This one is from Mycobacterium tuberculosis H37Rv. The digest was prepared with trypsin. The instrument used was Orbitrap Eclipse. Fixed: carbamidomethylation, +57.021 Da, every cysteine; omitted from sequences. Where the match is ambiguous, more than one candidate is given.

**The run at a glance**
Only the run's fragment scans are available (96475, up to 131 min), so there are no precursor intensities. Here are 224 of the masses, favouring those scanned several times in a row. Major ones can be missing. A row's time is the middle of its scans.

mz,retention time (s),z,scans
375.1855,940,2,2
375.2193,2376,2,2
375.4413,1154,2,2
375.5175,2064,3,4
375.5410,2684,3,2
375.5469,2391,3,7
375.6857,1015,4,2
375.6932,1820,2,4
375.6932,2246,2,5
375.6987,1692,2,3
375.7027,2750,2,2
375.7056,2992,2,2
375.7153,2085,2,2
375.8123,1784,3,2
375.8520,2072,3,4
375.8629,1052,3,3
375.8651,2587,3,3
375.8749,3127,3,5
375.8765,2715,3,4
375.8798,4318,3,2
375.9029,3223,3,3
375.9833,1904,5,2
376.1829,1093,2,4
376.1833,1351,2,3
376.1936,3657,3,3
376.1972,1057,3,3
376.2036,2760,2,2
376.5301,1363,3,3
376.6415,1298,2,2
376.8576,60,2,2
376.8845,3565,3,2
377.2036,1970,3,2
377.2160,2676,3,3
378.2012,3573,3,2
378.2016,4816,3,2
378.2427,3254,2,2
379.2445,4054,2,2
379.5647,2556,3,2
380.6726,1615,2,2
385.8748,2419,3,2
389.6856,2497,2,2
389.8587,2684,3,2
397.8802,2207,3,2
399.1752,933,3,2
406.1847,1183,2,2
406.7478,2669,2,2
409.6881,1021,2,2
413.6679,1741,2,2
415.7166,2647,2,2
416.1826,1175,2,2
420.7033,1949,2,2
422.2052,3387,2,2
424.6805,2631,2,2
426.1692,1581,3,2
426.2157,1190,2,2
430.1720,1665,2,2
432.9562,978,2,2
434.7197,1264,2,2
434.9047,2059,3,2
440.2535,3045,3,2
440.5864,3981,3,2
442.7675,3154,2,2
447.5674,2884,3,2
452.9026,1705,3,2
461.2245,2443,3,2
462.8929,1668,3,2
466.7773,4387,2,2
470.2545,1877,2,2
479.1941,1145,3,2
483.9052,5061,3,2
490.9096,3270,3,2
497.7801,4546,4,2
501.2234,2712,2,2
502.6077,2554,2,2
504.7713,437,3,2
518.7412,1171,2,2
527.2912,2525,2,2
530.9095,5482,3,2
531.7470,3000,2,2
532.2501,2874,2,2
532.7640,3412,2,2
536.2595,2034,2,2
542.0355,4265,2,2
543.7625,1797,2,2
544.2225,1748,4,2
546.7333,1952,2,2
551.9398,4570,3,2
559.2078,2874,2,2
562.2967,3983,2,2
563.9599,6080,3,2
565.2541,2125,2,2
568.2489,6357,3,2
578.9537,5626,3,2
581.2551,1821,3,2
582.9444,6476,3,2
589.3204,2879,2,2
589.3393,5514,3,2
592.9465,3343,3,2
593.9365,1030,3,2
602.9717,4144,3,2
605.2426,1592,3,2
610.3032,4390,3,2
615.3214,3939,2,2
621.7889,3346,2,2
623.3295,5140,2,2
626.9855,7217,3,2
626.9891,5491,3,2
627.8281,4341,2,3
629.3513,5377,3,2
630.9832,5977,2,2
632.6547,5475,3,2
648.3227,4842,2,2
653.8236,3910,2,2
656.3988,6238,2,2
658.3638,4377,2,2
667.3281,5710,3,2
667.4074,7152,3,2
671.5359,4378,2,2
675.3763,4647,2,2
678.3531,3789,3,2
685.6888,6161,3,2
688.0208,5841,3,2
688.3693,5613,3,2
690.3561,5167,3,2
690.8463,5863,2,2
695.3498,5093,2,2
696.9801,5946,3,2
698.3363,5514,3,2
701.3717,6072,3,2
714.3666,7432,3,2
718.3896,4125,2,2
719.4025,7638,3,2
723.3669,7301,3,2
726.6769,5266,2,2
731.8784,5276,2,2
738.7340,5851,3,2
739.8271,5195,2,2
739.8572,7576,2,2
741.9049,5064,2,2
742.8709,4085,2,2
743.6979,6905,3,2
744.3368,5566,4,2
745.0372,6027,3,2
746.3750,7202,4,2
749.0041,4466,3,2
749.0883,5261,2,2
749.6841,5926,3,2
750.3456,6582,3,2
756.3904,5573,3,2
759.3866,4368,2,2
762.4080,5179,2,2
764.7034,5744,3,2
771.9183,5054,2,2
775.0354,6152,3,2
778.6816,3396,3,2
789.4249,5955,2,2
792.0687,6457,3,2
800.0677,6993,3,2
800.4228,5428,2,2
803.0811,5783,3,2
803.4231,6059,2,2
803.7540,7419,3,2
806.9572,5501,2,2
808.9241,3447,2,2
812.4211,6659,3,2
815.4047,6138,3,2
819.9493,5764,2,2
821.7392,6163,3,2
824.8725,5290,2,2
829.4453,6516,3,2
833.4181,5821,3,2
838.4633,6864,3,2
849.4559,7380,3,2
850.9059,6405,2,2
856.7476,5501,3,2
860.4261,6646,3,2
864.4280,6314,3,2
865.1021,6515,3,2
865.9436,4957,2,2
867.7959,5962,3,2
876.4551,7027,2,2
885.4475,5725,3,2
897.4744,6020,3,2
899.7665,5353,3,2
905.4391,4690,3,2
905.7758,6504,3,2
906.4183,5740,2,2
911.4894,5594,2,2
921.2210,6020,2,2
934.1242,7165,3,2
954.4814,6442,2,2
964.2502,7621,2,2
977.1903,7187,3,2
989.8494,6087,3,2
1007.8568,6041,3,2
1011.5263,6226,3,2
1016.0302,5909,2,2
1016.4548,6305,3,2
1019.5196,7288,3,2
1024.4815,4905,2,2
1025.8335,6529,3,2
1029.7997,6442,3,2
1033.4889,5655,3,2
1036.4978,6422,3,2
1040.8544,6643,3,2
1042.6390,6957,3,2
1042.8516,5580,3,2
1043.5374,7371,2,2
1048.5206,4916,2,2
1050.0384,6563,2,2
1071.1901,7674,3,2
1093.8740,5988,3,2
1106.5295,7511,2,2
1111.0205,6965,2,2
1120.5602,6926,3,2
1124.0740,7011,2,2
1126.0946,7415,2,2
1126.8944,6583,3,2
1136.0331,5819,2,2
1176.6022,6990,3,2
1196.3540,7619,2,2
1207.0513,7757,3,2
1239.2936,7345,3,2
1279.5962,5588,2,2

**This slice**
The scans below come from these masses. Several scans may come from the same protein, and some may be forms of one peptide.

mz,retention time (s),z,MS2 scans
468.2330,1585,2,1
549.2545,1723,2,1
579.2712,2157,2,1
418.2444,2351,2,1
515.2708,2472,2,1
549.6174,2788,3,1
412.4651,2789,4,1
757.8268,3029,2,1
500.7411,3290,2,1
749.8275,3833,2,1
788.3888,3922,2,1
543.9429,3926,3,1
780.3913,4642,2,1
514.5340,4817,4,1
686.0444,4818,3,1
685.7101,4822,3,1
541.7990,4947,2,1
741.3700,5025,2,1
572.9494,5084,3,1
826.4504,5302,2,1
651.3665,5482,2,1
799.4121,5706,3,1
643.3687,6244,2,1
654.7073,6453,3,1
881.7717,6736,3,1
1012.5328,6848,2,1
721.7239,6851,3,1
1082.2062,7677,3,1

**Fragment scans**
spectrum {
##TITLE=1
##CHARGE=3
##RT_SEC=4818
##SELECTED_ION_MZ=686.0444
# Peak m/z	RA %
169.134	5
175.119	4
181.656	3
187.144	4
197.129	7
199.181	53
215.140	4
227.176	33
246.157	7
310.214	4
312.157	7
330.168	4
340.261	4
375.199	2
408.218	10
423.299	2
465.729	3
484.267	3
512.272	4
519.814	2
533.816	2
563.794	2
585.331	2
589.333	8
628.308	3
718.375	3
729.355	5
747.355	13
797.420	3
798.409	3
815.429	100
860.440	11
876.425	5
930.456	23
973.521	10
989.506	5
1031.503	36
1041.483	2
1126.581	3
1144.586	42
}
Assigned peaks: 175.119 -> y1, 628.308 -> y6, 729.355 -> y7, 876.425 -> y8, 989.506 -> y9, 533.816 -> b10++
Suggested sequence: IGPALIHQHVLFTGSPPDR selected as M+1, probability 85%; alternatively none of these, probability 15%
Protein: Probable transcriptional regulatory protein (Rv1167c, O50423)

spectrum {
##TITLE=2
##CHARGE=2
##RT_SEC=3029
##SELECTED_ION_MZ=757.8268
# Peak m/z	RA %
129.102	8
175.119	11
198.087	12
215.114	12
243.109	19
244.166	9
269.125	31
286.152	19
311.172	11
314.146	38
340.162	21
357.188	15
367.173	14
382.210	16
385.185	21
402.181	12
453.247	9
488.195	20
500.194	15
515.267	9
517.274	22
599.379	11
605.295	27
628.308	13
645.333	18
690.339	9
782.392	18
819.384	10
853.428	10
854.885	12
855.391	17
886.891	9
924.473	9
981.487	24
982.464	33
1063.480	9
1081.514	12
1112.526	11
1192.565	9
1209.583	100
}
Assigned peaks: 175.119 -> y1, 690.339 -> y6, 819.384 -> y7, 1081.514 -> y9, 198.087 -> b3-CH4SO
Suggested sequence: GGM(ox)GDVYEAEDTVR, probability 90%
Protein: Serine/threonine-protein kinase PknE (pknE, P9WI77)

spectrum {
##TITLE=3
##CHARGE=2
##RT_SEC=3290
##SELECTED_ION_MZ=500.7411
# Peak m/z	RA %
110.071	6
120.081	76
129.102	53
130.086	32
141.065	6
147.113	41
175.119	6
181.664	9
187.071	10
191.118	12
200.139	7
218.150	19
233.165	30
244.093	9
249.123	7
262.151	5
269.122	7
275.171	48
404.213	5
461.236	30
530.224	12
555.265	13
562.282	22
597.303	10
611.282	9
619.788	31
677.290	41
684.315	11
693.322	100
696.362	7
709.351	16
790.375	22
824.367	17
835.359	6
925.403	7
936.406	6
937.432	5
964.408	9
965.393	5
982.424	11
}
Assigned peaks: none
Suggested sequence: none found

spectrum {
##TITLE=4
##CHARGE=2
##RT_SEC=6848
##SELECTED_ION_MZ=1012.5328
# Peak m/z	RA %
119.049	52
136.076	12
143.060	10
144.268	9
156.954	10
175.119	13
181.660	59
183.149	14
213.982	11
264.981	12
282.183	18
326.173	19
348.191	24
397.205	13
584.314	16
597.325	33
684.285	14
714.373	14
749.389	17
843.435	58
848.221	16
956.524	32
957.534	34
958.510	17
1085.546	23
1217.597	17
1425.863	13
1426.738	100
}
Assigned peaks: 175.119 -> y1, 843.435 -> y9, 956.524 -> y10, 1426.738 -> y14, 749.389 -> y15++, 597.325 -> b6, 282.183 -> internal PLA, 326.173 -> internal DPL, 584.314 -> internal PLMEL, 957.534 -> y10 M+1
Suggested sequence: TVDPLAPLMELPGVAAASDR selected as M+1, probability 90%
Protein: Fido domain-containing protein (Rv3662c, I6YCP7)

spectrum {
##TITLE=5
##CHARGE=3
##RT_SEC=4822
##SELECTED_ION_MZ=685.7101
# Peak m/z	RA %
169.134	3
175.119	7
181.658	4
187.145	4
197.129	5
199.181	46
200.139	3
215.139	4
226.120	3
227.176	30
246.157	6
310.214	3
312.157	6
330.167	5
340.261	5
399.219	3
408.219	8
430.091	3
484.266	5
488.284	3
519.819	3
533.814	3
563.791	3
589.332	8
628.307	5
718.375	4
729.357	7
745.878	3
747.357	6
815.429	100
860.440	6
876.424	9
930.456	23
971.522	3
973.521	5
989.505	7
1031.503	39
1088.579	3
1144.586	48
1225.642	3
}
Assigned peaks: 175.119 -> y1, 628.307 -> y6, 729.357 -> y7, 876.424 -> y8, 989.505 -> y9, 1088.579 -> y10, 1225.642 -> y11, 745.878 -> y13++, 971.522 -> y18++, 533.814 -> b10++
Suggested sequence: IGPALIHQHVLFTGSPPDR, probability 90%
Protein: Probable transcriptional regulatory protein (Rv1167c, O50423)
Probably co-isolated: LILTDPETIEAR, 2+, precursor 685.88. Ions: 227.176 -> b2, 246.157 -> y2, 340.261 -> b3, 488.284 -> y4, 589.332 -> y5, 718.375 -> y6, 815.429 -> y7, 930.456 -> y8, 1031.503 -> y9, 1144.586 -> y10

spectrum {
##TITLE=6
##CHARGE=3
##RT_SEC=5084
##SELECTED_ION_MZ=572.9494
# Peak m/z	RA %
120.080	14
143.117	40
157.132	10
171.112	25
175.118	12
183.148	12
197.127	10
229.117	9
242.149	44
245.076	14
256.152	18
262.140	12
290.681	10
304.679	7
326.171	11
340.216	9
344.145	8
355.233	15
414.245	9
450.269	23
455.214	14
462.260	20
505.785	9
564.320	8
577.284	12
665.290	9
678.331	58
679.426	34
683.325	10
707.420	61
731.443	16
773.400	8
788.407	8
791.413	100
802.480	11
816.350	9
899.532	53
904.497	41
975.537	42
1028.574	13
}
Assigned peaks: 816.350 -> y7, 788.407 -> b6, 120.080 -> immonium F
Suggested sequence: YHLLNFLDDQSHSK, probability 55%; alternatively HPDSDIFLDDVTVSR selected as M+1, probability 5%; alternatively none of these, probability 40%
More than one sequence is compatible with the scan.
Protein: Serine/threonine-protein kinase PknE (pknE, P9WI77), if the peptide is right
Probably co-isolated: GLALLTDTVDK, 2+, precursor 573.32. Ions: 171.112 -> b2, 242.149 -> b3, 262.140 -> y2, 355.233 -> b4, 577.284 -> y5, 678.331 -> y6, 791.413 -> y7, 904.497 -> y8, 975.537 -> y9

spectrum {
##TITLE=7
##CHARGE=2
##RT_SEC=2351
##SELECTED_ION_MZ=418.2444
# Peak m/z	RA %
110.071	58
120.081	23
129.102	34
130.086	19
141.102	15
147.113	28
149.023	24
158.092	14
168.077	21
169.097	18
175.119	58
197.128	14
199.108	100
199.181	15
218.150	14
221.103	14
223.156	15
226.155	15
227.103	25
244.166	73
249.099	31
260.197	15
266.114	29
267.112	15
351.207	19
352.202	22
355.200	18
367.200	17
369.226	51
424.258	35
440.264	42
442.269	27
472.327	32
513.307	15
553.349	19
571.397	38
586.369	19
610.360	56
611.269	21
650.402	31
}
Assigned peaks: 175.119 -> y1, 369.226 -> y3, 440.264 -> y4, 553.349 -> y5, 650.402 -> y6, 352.202 -> y3-NH3, 168.077 -> b2-H2O, 266.114 -> b3-NH3, 158.092 -> a2
Suggested sequence: QGPLAPPR, probability 99%
Protein: Serine/threonine-protein kinase PknE (pknE, P9WI77)

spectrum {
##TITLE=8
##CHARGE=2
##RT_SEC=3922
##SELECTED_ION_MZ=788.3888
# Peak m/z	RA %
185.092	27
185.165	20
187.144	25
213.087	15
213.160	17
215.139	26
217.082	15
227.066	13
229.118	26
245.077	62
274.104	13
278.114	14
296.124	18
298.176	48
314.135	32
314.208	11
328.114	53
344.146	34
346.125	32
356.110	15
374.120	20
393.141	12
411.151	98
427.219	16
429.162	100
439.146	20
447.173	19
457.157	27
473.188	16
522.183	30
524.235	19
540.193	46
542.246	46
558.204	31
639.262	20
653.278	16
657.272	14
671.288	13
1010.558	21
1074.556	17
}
Assigned peaks: 1074.556 -> y10, 274.104 -> b3, 1010.558 -> y10-CH4SO
Suggested sequence: SGEIDPATLTPM(ox)TAR, probability 60%; alternatively none of these, probability 40%
Protein: Probable transcriptional regulatory protein (Rv1167c, O50423), if the peptide is right

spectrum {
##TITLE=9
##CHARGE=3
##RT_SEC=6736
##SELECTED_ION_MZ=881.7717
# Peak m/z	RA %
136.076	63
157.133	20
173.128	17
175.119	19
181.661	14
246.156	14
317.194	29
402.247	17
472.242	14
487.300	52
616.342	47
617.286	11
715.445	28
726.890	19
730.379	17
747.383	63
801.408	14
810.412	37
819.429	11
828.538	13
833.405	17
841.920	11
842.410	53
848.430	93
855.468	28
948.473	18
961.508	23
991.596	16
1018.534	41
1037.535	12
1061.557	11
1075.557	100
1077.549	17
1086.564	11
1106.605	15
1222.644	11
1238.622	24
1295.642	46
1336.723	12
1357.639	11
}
Assigned peaks: 175.119 -> y1, 246.156 -> y2, 317.194 -> y3, 487.300 -> y5, 616.342 -> y6, 747.383 -> y7, 848.430 -> y8, 961.508 -> y9, 1018.534 -> y10, 1075.557 -> y11, 1238.622 -> y12, 1295.642 -> y13, 819.429 -> b8, 948.473 -> b9, 1061.557 -> b10, 730.379 -> b7-H2O, 801.408 -> b8-H2O, 157.133 -> a2, 136.076 -> immonium Y
Suggested sequence: ALYDATLAELESAGYGGLTMEGIAAR, probability 99%
Protein: Probable transcriptional regulatory protein (Rv1167c, O50423)

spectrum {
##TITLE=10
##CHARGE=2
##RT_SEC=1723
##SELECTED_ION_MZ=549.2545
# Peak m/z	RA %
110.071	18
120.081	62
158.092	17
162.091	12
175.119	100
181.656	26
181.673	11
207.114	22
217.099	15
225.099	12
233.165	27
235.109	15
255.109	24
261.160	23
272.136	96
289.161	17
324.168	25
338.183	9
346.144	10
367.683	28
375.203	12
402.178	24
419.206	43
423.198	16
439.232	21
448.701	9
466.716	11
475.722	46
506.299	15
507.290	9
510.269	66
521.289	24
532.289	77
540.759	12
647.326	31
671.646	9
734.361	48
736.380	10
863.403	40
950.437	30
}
Assigned peaks: 175.119 -> y1, 338.183 -> y2, 439.232 -> y3, 510.269 -> y4, 647.326 -> y5, 324.168 -> y5++, 734.361 -> y6, 367.683 -> y6++, 863.403 -> y7, 950.437 -> y8, 475.722 -> y8++, 235.109 -> b2, 158.092 -> y1-NH3, 423.198 -> y7-H2O++, 466.716 -> y8-H2O++, 217.099 -> b2-H2O, 346.144 -> b3-H2O, 207.114 -> a2, 225.099 -> internal SH, 110.071 -> immonium H, 120.081 -> immonium F
Suggested sequence: FSESHATYR, probability 99%
Protein: Serine/threonine-protein kinase PknE (pknE, P9WI77)

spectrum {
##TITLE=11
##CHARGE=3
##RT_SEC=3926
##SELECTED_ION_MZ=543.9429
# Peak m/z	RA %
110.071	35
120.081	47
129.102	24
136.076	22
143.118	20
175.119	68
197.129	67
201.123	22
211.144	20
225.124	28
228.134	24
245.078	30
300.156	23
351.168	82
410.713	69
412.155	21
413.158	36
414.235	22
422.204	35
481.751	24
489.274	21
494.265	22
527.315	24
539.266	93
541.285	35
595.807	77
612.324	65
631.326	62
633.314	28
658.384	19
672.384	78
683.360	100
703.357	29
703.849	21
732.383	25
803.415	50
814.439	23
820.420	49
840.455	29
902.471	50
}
Assigned peaks: 175.119 -> y1, 541.285 -> y5, 612.324 -> y6, 683.360 -> y7, 820.420 -> y8, 410.713 -> y8++, 481.751 -> y10++, 539.266 -> y11++, 595.807 -> y12++, 631.326 -> y13++, 703.357 -> y15++, 225.124 -> b2, 351.168 -> b4-H2O, 422.204 -> b5-H2O, 197.129 -> a2, 300.156 -> internal ALD, 110.071 -> immonium H
Suggested sequence: (pyro)-QIGSALDAAHAAGATHR, probability 99%
Protein: Serine/threonine-protein kinase PknE (pknE, P9WI77)

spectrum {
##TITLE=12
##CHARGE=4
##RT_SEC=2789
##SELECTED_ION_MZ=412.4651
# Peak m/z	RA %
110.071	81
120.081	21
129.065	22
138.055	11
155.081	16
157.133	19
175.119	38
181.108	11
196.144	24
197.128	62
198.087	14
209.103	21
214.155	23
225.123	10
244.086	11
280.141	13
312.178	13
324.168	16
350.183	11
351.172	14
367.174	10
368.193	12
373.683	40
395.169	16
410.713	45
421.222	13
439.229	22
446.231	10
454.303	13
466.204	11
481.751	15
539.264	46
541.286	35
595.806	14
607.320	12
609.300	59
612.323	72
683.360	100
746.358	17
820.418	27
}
Relative to scan 11, this peptide measures about 17.02 Da heavier. Shared peaks include scan 11's y5, y6, y7, y8, y8++, y10++, y11++ and y12++.
Assigned peaks: 175.119 -> y1, 312.178 -> y2, 541.286 -> y5, 612.323 -> y6, 683.360 -> y7, 820.418 -> y8, 410.713 -> y8++, 446.231 -> y9++, 481.751 -> y10++, 539.264 -> y11++, 595.806 -> y12++, 421.222 -> y13+++, 225.123 -> b2-NH3, 368.193 -> b4-H2O, 439.229 -> b5-H2O, 609.300 -> b14-NH3++, 214.155 -> a2, 129.065 -> internal AG, 181.108 -> internal AH-CO, 209.103 -> internal AH, 280.141 -> internal AAH, 367.174 -> internal GATH, 395.169 -> internal DAAH, 110.071 -> immonium H
Suggested sequence: QIGSALDAAHAAGATHR, probability 99%
Protein: Serine/threonine-protein kinase PknE (pknE, P9WI77)

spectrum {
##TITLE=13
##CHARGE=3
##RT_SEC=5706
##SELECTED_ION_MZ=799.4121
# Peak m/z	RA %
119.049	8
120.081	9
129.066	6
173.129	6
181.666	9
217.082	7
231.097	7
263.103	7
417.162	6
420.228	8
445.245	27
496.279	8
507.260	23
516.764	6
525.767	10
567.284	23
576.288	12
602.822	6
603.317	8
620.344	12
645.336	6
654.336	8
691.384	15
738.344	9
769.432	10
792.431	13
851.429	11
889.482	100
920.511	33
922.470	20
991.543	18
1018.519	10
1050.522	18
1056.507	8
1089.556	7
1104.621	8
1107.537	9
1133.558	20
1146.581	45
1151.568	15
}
Assigned peaks: 420.228 -> y3, 507.260 -> y4, 620.344 -> y5, 691.384 -> y6, 792.431 -> y7, 889.482 -> y8, 445.245 -> y8++, 1018.519 -> y9, 1089.556 -> y10, 1146.581 -> y11, 217.082 -> b2, 417.162 -> b4, 738.344 -> b7, 851.429 -> b8, 922.470 -> b9, 1050.522 -> b10, 525.767 -> b10++, 1151.568 -> b11, 576.288 -> b11++, 654.336 -> b13++, 603.317 -> y5-NH3, 516.764 -> b10-H2O++, 1133.558 -> b11-H2O, 567.284 -> b11-H2O++, 645.336 -> b13-H2O++, 129.066 -> internal GA
Suggested sequence: TDAELAHLAQTVGAEPTAISCIK, probability 99%
Protein: Serine/threonine-protein kinase PknE (pknE, P9WI77)

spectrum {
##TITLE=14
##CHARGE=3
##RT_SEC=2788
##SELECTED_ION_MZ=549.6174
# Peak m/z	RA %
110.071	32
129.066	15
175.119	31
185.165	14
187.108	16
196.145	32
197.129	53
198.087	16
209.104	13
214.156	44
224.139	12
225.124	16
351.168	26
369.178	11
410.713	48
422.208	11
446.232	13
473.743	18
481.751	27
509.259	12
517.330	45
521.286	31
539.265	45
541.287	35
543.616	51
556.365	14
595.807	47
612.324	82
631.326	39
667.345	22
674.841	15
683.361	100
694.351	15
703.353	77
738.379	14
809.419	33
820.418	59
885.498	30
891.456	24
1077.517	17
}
The same neutral mass as scan 12, at another charge and at about the same time. Recurring here: scan 12's y6, y7, y8, y8++, y9++, y10++, y11++ and y12++.
Assigned peaks: 175.119 -> y1, 541.287 -> y5, 612.324 -> y6, 683.361 -> y7, 820.418 -> y8, 410.713 -> y8++, 891.456 -> y9, 446.232 -> y9++, 481.751 -> y10++, 1077.517 -> y11, 539.265 -> y11++, 595.807 -> y12++, 631.326 -> y13++, 674.841 -> y14++, 703.353 -> y15++, 694.351 -> y15-H2O++, 224.139 -> b2-H2O, 225.124 -> b2-NH3, 369.178 -> b4-NH3, 667.345 -> b7-H2O, 738.379 -> b8-H2O, 809.419 -> b9-H2O, 473.743 -> b10-H2O++, 509.259 -> b11-H2O++, 214.156 -> a2, 543.616 -> precursor-H2O+++, 129.066 -> internal AG, 209.104 -> internal AH, 110.071 -> immonium H
Suggested sequence: QIGSALDAAHAAGATHR, probability 99%
Protein: Serine/threonine-protein kinase PknE (pknE, P9WI77)

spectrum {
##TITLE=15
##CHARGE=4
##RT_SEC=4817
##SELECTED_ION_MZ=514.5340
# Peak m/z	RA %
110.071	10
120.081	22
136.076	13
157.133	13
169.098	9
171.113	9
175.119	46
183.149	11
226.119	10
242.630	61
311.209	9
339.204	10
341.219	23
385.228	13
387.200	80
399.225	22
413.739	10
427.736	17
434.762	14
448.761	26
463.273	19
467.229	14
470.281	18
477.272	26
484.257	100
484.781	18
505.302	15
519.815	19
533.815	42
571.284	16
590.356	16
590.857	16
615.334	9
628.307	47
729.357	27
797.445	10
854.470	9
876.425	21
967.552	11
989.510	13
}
Same neutral mass as scan 5, at another charge and at about the same time. The peaks in common include that scan's b10++, y1, y6, y7, y8 and y9.
Assigned peaks: 175.119 -> y1, 387.200 -> y3, 484.257 -> y4, 242.630 -> y4++, 571.284 -> y5, 628.307 -> y6, 729.357 -> y7, 876.425 -> y8, 989.510 -> y9, 171.113 -> b2, 339.204 -> b4, 967.552 -> b9, 533.815 -> b10++, 590.356 -> b11++, 467.229 -> y4-NH3, 311.209 -> a4, 169.098 -> internal PA, 226.119 -> internal GPA, 110.071 -> immonium H, 120.081 -> immonium F, 590.857 -> b11++ M+1
Suggested sequence: IGPALIHQHVLFTGSPPDR, probability 99%
Protein: Probable transcriptional regulatory protein (Rv1167c, O50423)

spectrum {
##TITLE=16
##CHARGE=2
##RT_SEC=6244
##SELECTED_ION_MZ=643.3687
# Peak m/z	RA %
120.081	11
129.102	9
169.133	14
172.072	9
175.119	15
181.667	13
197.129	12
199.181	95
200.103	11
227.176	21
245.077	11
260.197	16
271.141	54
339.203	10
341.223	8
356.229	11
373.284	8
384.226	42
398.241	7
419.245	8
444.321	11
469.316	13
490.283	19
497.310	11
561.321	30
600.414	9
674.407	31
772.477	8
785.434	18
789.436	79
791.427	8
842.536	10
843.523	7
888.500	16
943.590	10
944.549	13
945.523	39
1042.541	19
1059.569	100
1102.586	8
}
Assigned peaks: 175.119 -> y1, 419.245 -> y3, 490.283 -> y4, 561.321 -> y5, 674.407 -> y6, 789.436 -> y7, 888.500 -> y8, 945.523 -> y9, 1059.569 -> y10, 227.176 -> b2, 341.223 -> b3, 398.241 -> b4, 497.310 -> b5, 1042.541 -> y10-NH3, 199.181 -> a2, 469.316 -> a5, 172.072 -> internal NG, 271.141 -> internal NGV, 384.226 -> internal INGV
Suggested sequence: LINGVDLAAMLR, probability 99%
Protein: Serine/threonine-protein kinase PknE (pknE, P9WI77)

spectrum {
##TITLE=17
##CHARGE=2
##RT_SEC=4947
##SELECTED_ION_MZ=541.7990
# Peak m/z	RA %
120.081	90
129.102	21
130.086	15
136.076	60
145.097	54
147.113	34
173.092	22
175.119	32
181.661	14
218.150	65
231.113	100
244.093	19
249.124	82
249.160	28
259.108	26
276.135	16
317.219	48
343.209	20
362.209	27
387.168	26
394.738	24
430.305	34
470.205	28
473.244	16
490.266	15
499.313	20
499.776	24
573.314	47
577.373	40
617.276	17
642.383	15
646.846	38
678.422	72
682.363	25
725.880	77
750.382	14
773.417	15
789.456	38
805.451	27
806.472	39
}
Assigned peaks: 147.113 -> y1, 218.150 -> y2, 317.219 -> y3, 430.305 -> y4, 577.373 -> y5, 678.422 -> y6, 806.472 -> y7, 129.102 -> y1-H2O, 130.086 -> y1-NH3, 789.456 -> y7-NH3, 394.738 -> y7-H2O++, 259.108 -> b2-H2O, 387.168 -> b3-H2O, 249.124 -> a2, 276.135 -> internal FQ, 362.209 -> internal TFL, 490.266 -> internal QTFL, 120.081 -> immonium F
Suggested sequence: EFQTFLVAK, probability 99%
Protein: Uncharacterized protein Rv0025 (Rv0025, P9WMA1)

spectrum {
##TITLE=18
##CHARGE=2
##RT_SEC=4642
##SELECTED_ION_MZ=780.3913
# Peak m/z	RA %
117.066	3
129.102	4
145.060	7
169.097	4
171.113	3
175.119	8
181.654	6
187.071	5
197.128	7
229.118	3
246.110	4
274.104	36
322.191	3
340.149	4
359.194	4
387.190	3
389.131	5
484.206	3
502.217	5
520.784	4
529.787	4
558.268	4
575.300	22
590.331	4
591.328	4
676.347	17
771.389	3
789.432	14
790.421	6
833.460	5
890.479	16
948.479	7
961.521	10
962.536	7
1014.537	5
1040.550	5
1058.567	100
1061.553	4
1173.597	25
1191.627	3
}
Assigned peaks: 175.119 -> y1, 575.300 -> y5, 676.347 -> y6, 789.432 -> y7, 890.479 -> y8, 961.521 -> y9, 1058.567 -> y10, 529.787 -> y10++, 1173.597 -> y11, 145.060 -> b2, 274.104 -> b3, 387.190 -> b4, 502.217 -> b5, 558.268 -> y5-NH3, 1040.550 -> y10-H2O, 520.784 -> y10-H2O++, 484.206 -> b5-H2O, 117.066 -> a2, 246.110 -> a3, 359.194 -> a4, 771.389 -> precursor-H2O++, 169.097 -> internal PA, 187.071 -> internal GE, 229.118 -> internal ID
Suggested sequence: SGEIDPATLTPMTAR, probability 99%
Protein: Probable transcriptional regulatory protein (Rv1167c, O50423)

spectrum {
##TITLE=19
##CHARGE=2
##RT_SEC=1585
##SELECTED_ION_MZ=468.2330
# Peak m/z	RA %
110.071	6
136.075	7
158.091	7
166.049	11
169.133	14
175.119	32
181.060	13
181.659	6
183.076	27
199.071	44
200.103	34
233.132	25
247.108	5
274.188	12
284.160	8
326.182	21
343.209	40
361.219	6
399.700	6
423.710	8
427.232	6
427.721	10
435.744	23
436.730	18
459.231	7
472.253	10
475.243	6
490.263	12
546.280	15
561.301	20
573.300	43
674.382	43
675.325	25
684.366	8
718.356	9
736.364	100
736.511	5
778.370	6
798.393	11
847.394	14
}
Assigned peaks: 175.119 -> y1, 343.209 -> y3, 472.253 -> y4, 573.300 -> y5, 736.364 -> y6, 200.103 -> b2, 158.091 -> y1-NH3, 326.182 -> y3-NH3, 718.356 -> y6-H2O, 847.394 -> y7-NH3, 423.710 -> y7-H2O++, 183.076 -> b2-NH3, 459.231 -> precursor-H2O++, 136.075 -> immonium Y
Suggested sequence: AQYTEPAR, probability 99%
Protein: Uncharacterized protein Rv0025 (Rv0025, P9WMA1)

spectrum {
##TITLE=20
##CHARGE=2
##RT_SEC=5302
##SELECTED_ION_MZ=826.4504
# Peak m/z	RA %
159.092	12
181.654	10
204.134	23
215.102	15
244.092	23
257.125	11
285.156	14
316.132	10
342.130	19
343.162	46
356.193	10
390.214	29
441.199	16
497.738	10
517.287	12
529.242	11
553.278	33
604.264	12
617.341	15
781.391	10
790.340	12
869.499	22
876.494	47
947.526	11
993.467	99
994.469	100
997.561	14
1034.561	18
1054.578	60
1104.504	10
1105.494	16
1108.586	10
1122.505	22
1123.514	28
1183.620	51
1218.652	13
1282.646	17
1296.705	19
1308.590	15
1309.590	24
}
Assigned peaks: 517.287 -> y4, 869.499 -> y8, 997.561 -> y10, 1054.578 -> y11, 1183.620 -> y12, 1296.705 -> y13, 285.156 -> b3, 356.193 -> b4, 244.092 -> internal EGG, 257.125 -> internal GQA, 159.092 -> immonium W
Suggested sequence: VGQALEGGAGPVVGVWR, probability 90%
Protein: Fido domain-containing protein (Rv3662c, I6YCP7)
Probably co-isolated: VDQWEPDEVYWGK, 2+, precursor 825.88. Ions: 204.134 -> y2, 215.102 -> b2, 343.162 -> b3, 390.214 -> y3, 529.242 -> b4, 553.278 -> y4, 781.391 -> y6, 993.467 -> y8, 1122.505 -> y9, 1308.590 -> y10

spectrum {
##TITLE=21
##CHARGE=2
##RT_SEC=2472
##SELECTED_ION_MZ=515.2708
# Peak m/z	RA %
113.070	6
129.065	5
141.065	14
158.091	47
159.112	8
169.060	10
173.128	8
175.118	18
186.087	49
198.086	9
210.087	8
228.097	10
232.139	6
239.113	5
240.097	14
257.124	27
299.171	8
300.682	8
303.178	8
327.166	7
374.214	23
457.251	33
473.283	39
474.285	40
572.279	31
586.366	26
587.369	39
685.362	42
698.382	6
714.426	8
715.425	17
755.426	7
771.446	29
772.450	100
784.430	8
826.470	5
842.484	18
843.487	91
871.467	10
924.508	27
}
Assigned peaks: 175.118 -> y1, 457.251 -> y5, 572.279 -> y6, 685.362 -> y7, 784.430 -> y8, 871.467 -> y9, 158.091 -> y1-NH3, 141.065 -> b2-H2O, 228.097 -> b3-H2O, 327.166 -> b4-H2O
Suggested sequence: ASSVLDGGPAR, probability 99%
Protein: Fido domain-containing protein (Rv3662c, I6YCP7)
Probably co-isolated: NAAGQIVAAGR, 2+, precursor 514.29. Ions: 186.087 -> b2, 232.139 -> y2, 257.124 -> b3, 303.178 -> y3, 374.214 -> y4, 473.283 -> y5, 586.366 -> y6, 714.426 -> y7, 771.446 -> y8, 842.484 -> y9

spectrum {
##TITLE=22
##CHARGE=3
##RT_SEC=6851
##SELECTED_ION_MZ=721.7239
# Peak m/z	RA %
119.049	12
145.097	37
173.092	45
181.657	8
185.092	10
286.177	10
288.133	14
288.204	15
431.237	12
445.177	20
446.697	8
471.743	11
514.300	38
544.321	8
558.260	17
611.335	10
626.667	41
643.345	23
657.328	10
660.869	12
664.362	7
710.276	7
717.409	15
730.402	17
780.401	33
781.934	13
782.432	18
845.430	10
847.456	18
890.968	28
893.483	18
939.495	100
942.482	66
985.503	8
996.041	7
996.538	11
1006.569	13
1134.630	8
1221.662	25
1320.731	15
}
Assigned peaks: 288.204 -> y2, 514.300 -> y4, 643.345 -> y5, 780.401 -> y6, 893.483 -> y7, 1006.569 -> y8, 1134.630 -> y9, 1221.662 -> y10, 611.335 -> y10++, 1320.731 -> y11, 660.869 -> y11++, 717.409 -> y12++, 781.934 -> y13++, 847.456 -> y14++, 890.968 -> y15++, 939.495 -> y16++, 626.667 -> y16+++, 996.041 -> y17++, 664.362 -> y17+++, 173.092 -> b2, 286.177 -> b3, 145.097 -> a2, 185.092 -> internal PS, 445.177 -> internal PSME, 558.260 -> internal PSMEI, 657.328 -> internal PSMEIV, 782.432 -> y13++ M+1, 996.538 -> y17++ M+1
Suggested sequence: TALPSMEIVSQLLHEPELR, probability 99%
Protein: Probable transcriptional regulatory protein (Rv1167c, O50423)

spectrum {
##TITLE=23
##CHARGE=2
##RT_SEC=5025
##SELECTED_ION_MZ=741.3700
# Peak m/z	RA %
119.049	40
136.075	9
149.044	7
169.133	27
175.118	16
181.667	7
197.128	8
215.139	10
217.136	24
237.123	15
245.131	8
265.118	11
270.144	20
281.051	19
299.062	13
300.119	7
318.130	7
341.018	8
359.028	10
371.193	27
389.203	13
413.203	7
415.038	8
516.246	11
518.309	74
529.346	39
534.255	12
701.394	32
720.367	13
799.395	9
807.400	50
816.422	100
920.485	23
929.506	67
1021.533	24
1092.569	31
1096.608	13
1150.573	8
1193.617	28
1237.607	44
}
Assigned peaks: 175.118 -> y1, 518.309 -> y4, 720.367 -> y6, 807.400 -> y7, 920.485 -> y8, 1021.533 -> y9, 1150.573 -> y10, 1237.607 -> y11, 245.131 -> b2, 217.136 -> a2, 300.119 -> internal SDP, 318.130 -> internal SET
Suggested sequence: LMSETLSSDPVFR, probability 99%
Protein: Serine/threonine-protein kinase PknE (pknE, P9WI77)
Probably co-isolated: SSITYIDGDAGILR, 2+, precursor 740.89. Ions: 389.203 -> b4, 529.346 -> y5, 701.394 -> y7, 816.422 -> y8, 929.506 -> y9, 1092.569 -> y10, 1193.617 -> y11

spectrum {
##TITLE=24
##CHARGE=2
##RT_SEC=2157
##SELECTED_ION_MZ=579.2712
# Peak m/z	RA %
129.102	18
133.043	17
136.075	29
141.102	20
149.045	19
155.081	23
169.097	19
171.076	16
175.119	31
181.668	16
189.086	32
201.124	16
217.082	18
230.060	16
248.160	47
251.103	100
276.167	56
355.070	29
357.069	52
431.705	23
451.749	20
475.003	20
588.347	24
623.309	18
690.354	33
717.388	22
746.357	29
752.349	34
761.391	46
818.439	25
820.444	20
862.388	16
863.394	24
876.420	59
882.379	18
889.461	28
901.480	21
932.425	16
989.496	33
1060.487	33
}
Assigned peaks: 175.119 -> y1, 276.167 -> y2, 746.357 -> y6, 932.425 -> y8, 1060.487 -> y10, 155.081 -> b2, 882.379 -> b9
Suggested sequence: PGAADFAHDTR, probability 85%; alternatively none of these, probability 15%

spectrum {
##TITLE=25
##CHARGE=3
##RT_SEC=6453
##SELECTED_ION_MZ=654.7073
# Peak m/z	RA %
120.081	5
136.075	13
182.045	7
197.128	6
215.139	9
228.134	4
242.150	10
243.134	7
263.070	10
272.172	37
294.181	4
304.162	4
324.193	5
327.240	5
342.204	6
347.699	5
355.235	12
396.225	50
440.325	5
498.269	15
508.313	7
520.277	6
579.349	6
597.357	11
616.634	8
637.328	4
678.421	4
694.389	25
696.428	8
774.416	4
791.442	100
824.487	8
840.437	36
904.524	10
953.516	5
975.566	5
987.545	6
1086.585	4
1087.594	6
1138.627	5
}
Assigned peaks: 272.172 -> y2, 498.269 -> y4, 694.389 -> y6, 347.699 -> y6++, 791.442 -> y7, 396.225 -> y7++, 904.524 -> y8, 975.566 -> y9, 1138.627 -> y10, 243.134 -> b2, 342.204 -> b3, 597.357 -> b6, 696.428 -> b7, 824.487 -> b8, 987.545 -> b9, 774.416 -> y7-NH3, 324.193 -> b3-H2O, 508.313 -> b5-H2O, 579.349 -> b6-H2O, 678.421 -> b7-H2O, 215.139 -> a2, 197.128 -> internal PV, 228.134 -> internal VQ, 242.150 -> internal AAV, 294.181 -> internal PPV, 355.235 -> internal VLAA, 520.277 -> internal PPVPE, 136.075 -> immonium Y
Suggested sequence: ELVLAAVQYALPPVPEPR, probability 99%
Protein: Probable transcriptional regulatory protein (Rv1167c, O50423)

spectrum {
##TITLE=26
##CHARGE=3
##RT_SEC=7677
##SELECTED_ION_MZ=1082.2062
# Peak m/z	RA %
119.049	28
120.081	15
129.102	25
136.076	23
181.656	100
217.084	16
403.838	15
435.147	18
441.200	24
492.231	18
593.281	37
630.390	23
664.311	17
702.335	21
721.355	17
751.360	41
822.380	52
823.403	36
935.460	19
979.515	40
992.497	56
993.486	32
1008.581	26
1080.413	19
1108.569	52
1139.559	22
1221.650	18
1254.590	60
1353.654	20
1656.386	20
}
Assigned peaks: 492.231 -> y4, 593.281 -> y5, 664.311 -> y6, 751.360 -> y7, 822.380 -> y8, 935.460 -> y9, 992.497 -> y10, 1139.559 -> y11, 1254.590 -> y12, 1353.654 -> y13, 1008.581 -> b9, 129.102 -> y1-H2O, 217.084 -> internal TD, 120.081 -> immonium F, 136.076 -> immonium Y
Suggested sequence: DVKPENILVSADDFAYLVDFGIASATTDEK selected as M+1, probability 90%
Protein: Serine/threonine-protein kinase PknE (pknE, P9WI77)

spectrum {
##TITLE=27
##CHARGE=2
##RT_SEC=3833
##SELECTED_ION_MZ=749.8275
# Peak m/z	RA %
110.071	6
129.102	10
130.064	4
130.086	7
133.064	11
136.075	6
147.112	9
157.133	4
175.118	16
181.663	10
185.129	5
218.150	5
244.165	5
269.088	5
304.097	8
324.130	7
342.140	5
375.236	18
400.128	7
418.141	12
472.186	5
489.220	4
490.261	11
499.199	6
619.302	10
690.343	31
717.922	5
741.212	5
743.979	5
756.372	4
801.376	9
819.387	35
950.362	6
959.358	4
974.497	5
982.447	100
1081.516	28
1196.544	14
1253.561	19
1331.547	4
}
Against scan 2, the neutral mass is about 16.00 Da lighter. Shared peaks include that scan's y1, y6, y7 and y9.
Assigned peaks: 175.118 -> y1, 375.236 -> y3, 490.261 -> y4, 619.302 -> y5, 690.343 -> y6, 819.387 -> y7, 982.447 -> y8, 1081.516 -> y9, 1196.544 -> y10, 1253.561 -> y11, 418.141 -> b5, 801.376 -> y7-H2O, 400.128 -> b5-H2O, 499.199 -> b6-H2O, 304.097 -> internal MGD, 136.075 -> immonium Y
Suggested sequence: GGMGDVYEAEDTVR, probability 99%
Protein: Serine/threonine-protein kinase PknE (pknE, P9WI77)

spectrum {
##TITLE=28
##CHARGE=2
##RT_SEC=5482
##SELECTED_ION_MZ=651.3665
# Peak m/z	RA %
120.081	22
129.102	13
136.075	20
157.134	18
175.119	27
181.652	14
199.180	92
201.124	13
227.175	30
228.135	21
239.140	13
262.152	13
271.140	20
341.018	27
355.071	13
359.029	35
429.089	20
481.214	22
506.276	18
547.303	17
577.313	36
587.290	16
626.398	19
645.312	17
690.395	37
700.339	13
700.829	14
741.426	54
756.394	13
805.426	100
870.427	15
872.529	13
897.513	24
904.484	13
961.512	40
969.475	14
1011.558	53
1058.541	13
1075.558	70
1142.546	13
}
Compared with scan 16, the neutral mass is about 16.00 Da heavier. Shared peaks include scan 16's b2 and y1. Moved by the same mass: scan 16's y4 to 506.276, y5 to 577.313, y6 to 690.395, y7 to 805.426, y8 to 904.484.
Assigned peaks: 175.119 -> y1, 506.276 -> y4, 577.313 -> y5, 690.395 -> y6, 805.426 -> y7, 904.484 -> y8, 961.512 -> y9, 1075.558 -> y10, 227.175 -> b2, 626.398 -> y6-CH4SO, 741.426 -> y7-CH4SO, 897.513 -> y9-CH4SO, 1011.558 -> y10-CH4SO, 199.180 -> a2, 228.135 -> internal IN, 271.140 -> internal NGV
Suggested sequence: LINGVDLAAM(ox)LR, probability 99%
Protein: Serine/threonine-protein kinase PknE (pknE, P9WI77)

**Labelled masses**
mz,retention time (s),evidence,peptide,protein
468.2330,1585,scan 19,AQYTEPAR,Rv0025
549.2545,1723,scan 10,FSESHATYR,pknE
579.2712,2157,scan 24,PGAADFAHDTR,-
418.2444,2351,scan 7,QGPLAPPR,pknE
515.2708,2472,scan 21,ASSVLDGGPAR,Fido domain-containing protein (I6YCP7)
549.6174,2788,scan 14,QIGSALDAAHAAGATHR,pknE
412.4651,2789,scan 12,QIGSALDAAHAAGATHR,pknE
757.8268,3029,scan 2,GGM(ox)GDVYEAEDTVR,pknE
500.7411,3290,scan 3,unknown,-
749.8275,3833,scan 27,GGMGDVYEAEDTVR,pknE
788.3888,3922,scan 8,SGEIDPATLTPM(ox)TAR (uncertain),"Probable transcriptional regulatory protein (O50423), if the peptide is right"
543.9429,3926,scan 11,(pyro)-QIGSALDAAHAAGATHR,pknE
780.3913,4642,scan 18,SGEIDPATLTPMTAR,Probable transcriptional regulatory protein (O50423)
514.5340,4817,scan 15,IGPALIHQHVLFTGSPPDR,Probable transcriptional regulatory protein (O50423)
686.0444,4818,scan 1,IGPALIHQHVLFTGSPPDR selected as M+1,Probable transcriptional regulatory protein (O50423)
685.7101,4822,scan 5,IGPALIHQHVLFTGSPPDR,Probable transcriptional regulatory protein (O50423)
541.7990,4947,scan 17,EFQTFLVAK,Rv0025
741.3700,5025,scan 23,LMSETLSSDPVFR,pknE
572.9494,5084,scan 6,YHLLNFLDDQSHSK (uncertain),"pknE, if the peptide is right"
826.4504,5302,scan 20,VGQALEGGAGPVVGVWR,Fido domain-containing protein (I6YCP7)
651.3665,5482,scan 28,LINGVDLAAM(ox)LR,pknE
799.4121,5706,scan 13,TDAELAHLAQTVGAEPTAISCIK,pknE
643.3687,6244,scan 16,LINGVDLAAMLR,pknE
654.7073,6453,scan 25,ELVLAAVQYALPPVPEPR,Probable transcriptional regulatory protein (O50423)
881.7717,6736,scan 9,ALYDATLAELESAGYGGLTMEGIAAR,Probable transcriptional regulatory protein (O50423)
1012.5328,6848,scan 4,TVDPLAPLMELPGVAAASDR selected as M+1,Fido domain-containing protein (I6YCP7)
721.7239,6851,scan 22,TALPSMEIVSQLLHEPELR,Probable transcriptional regulatory protein (O50423)
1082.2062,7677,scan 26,DVKPENILVSADDFAYLVDFGIASATTDEK selected as M+1,pknE

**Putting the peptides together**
- Scans 1, 5, 9, 15, 18, 22 and 25: 5 peptides of Probable transcriptional regulatory protein (Rv1167c, O50423). These scans cover residues 22-47, 64-81, 105-123 and 148-181 of its 201 residues. Scan 8 may belong here too.
- Scans 2, 7, 10, 11, 12, 13, 14, 16, 23, 26, 27 and 28: 8 peptides of Serine/threonine-protein kinase PknE (pknE, P9WI77). These scans cover residues 25-38, 46-58, 95-106, 108-115, 122-168, 187-195 and 494-516 of its 566 residues. Scan 6 may belong here too.
- Scans 4, 20 and 21: 3 peptides of Fido domain-containing protein (Rv3662c, I6YCP7). These scans cover residues 2-21, 53-63 and 88-104 of its 256 residues.
- Scans 17 and 19: 2 peptides of Uncharacterized protein Rv0025 (Rv0025, P9WMA1). These scans cover residues 78-86 and 113-120 of its 120 residues.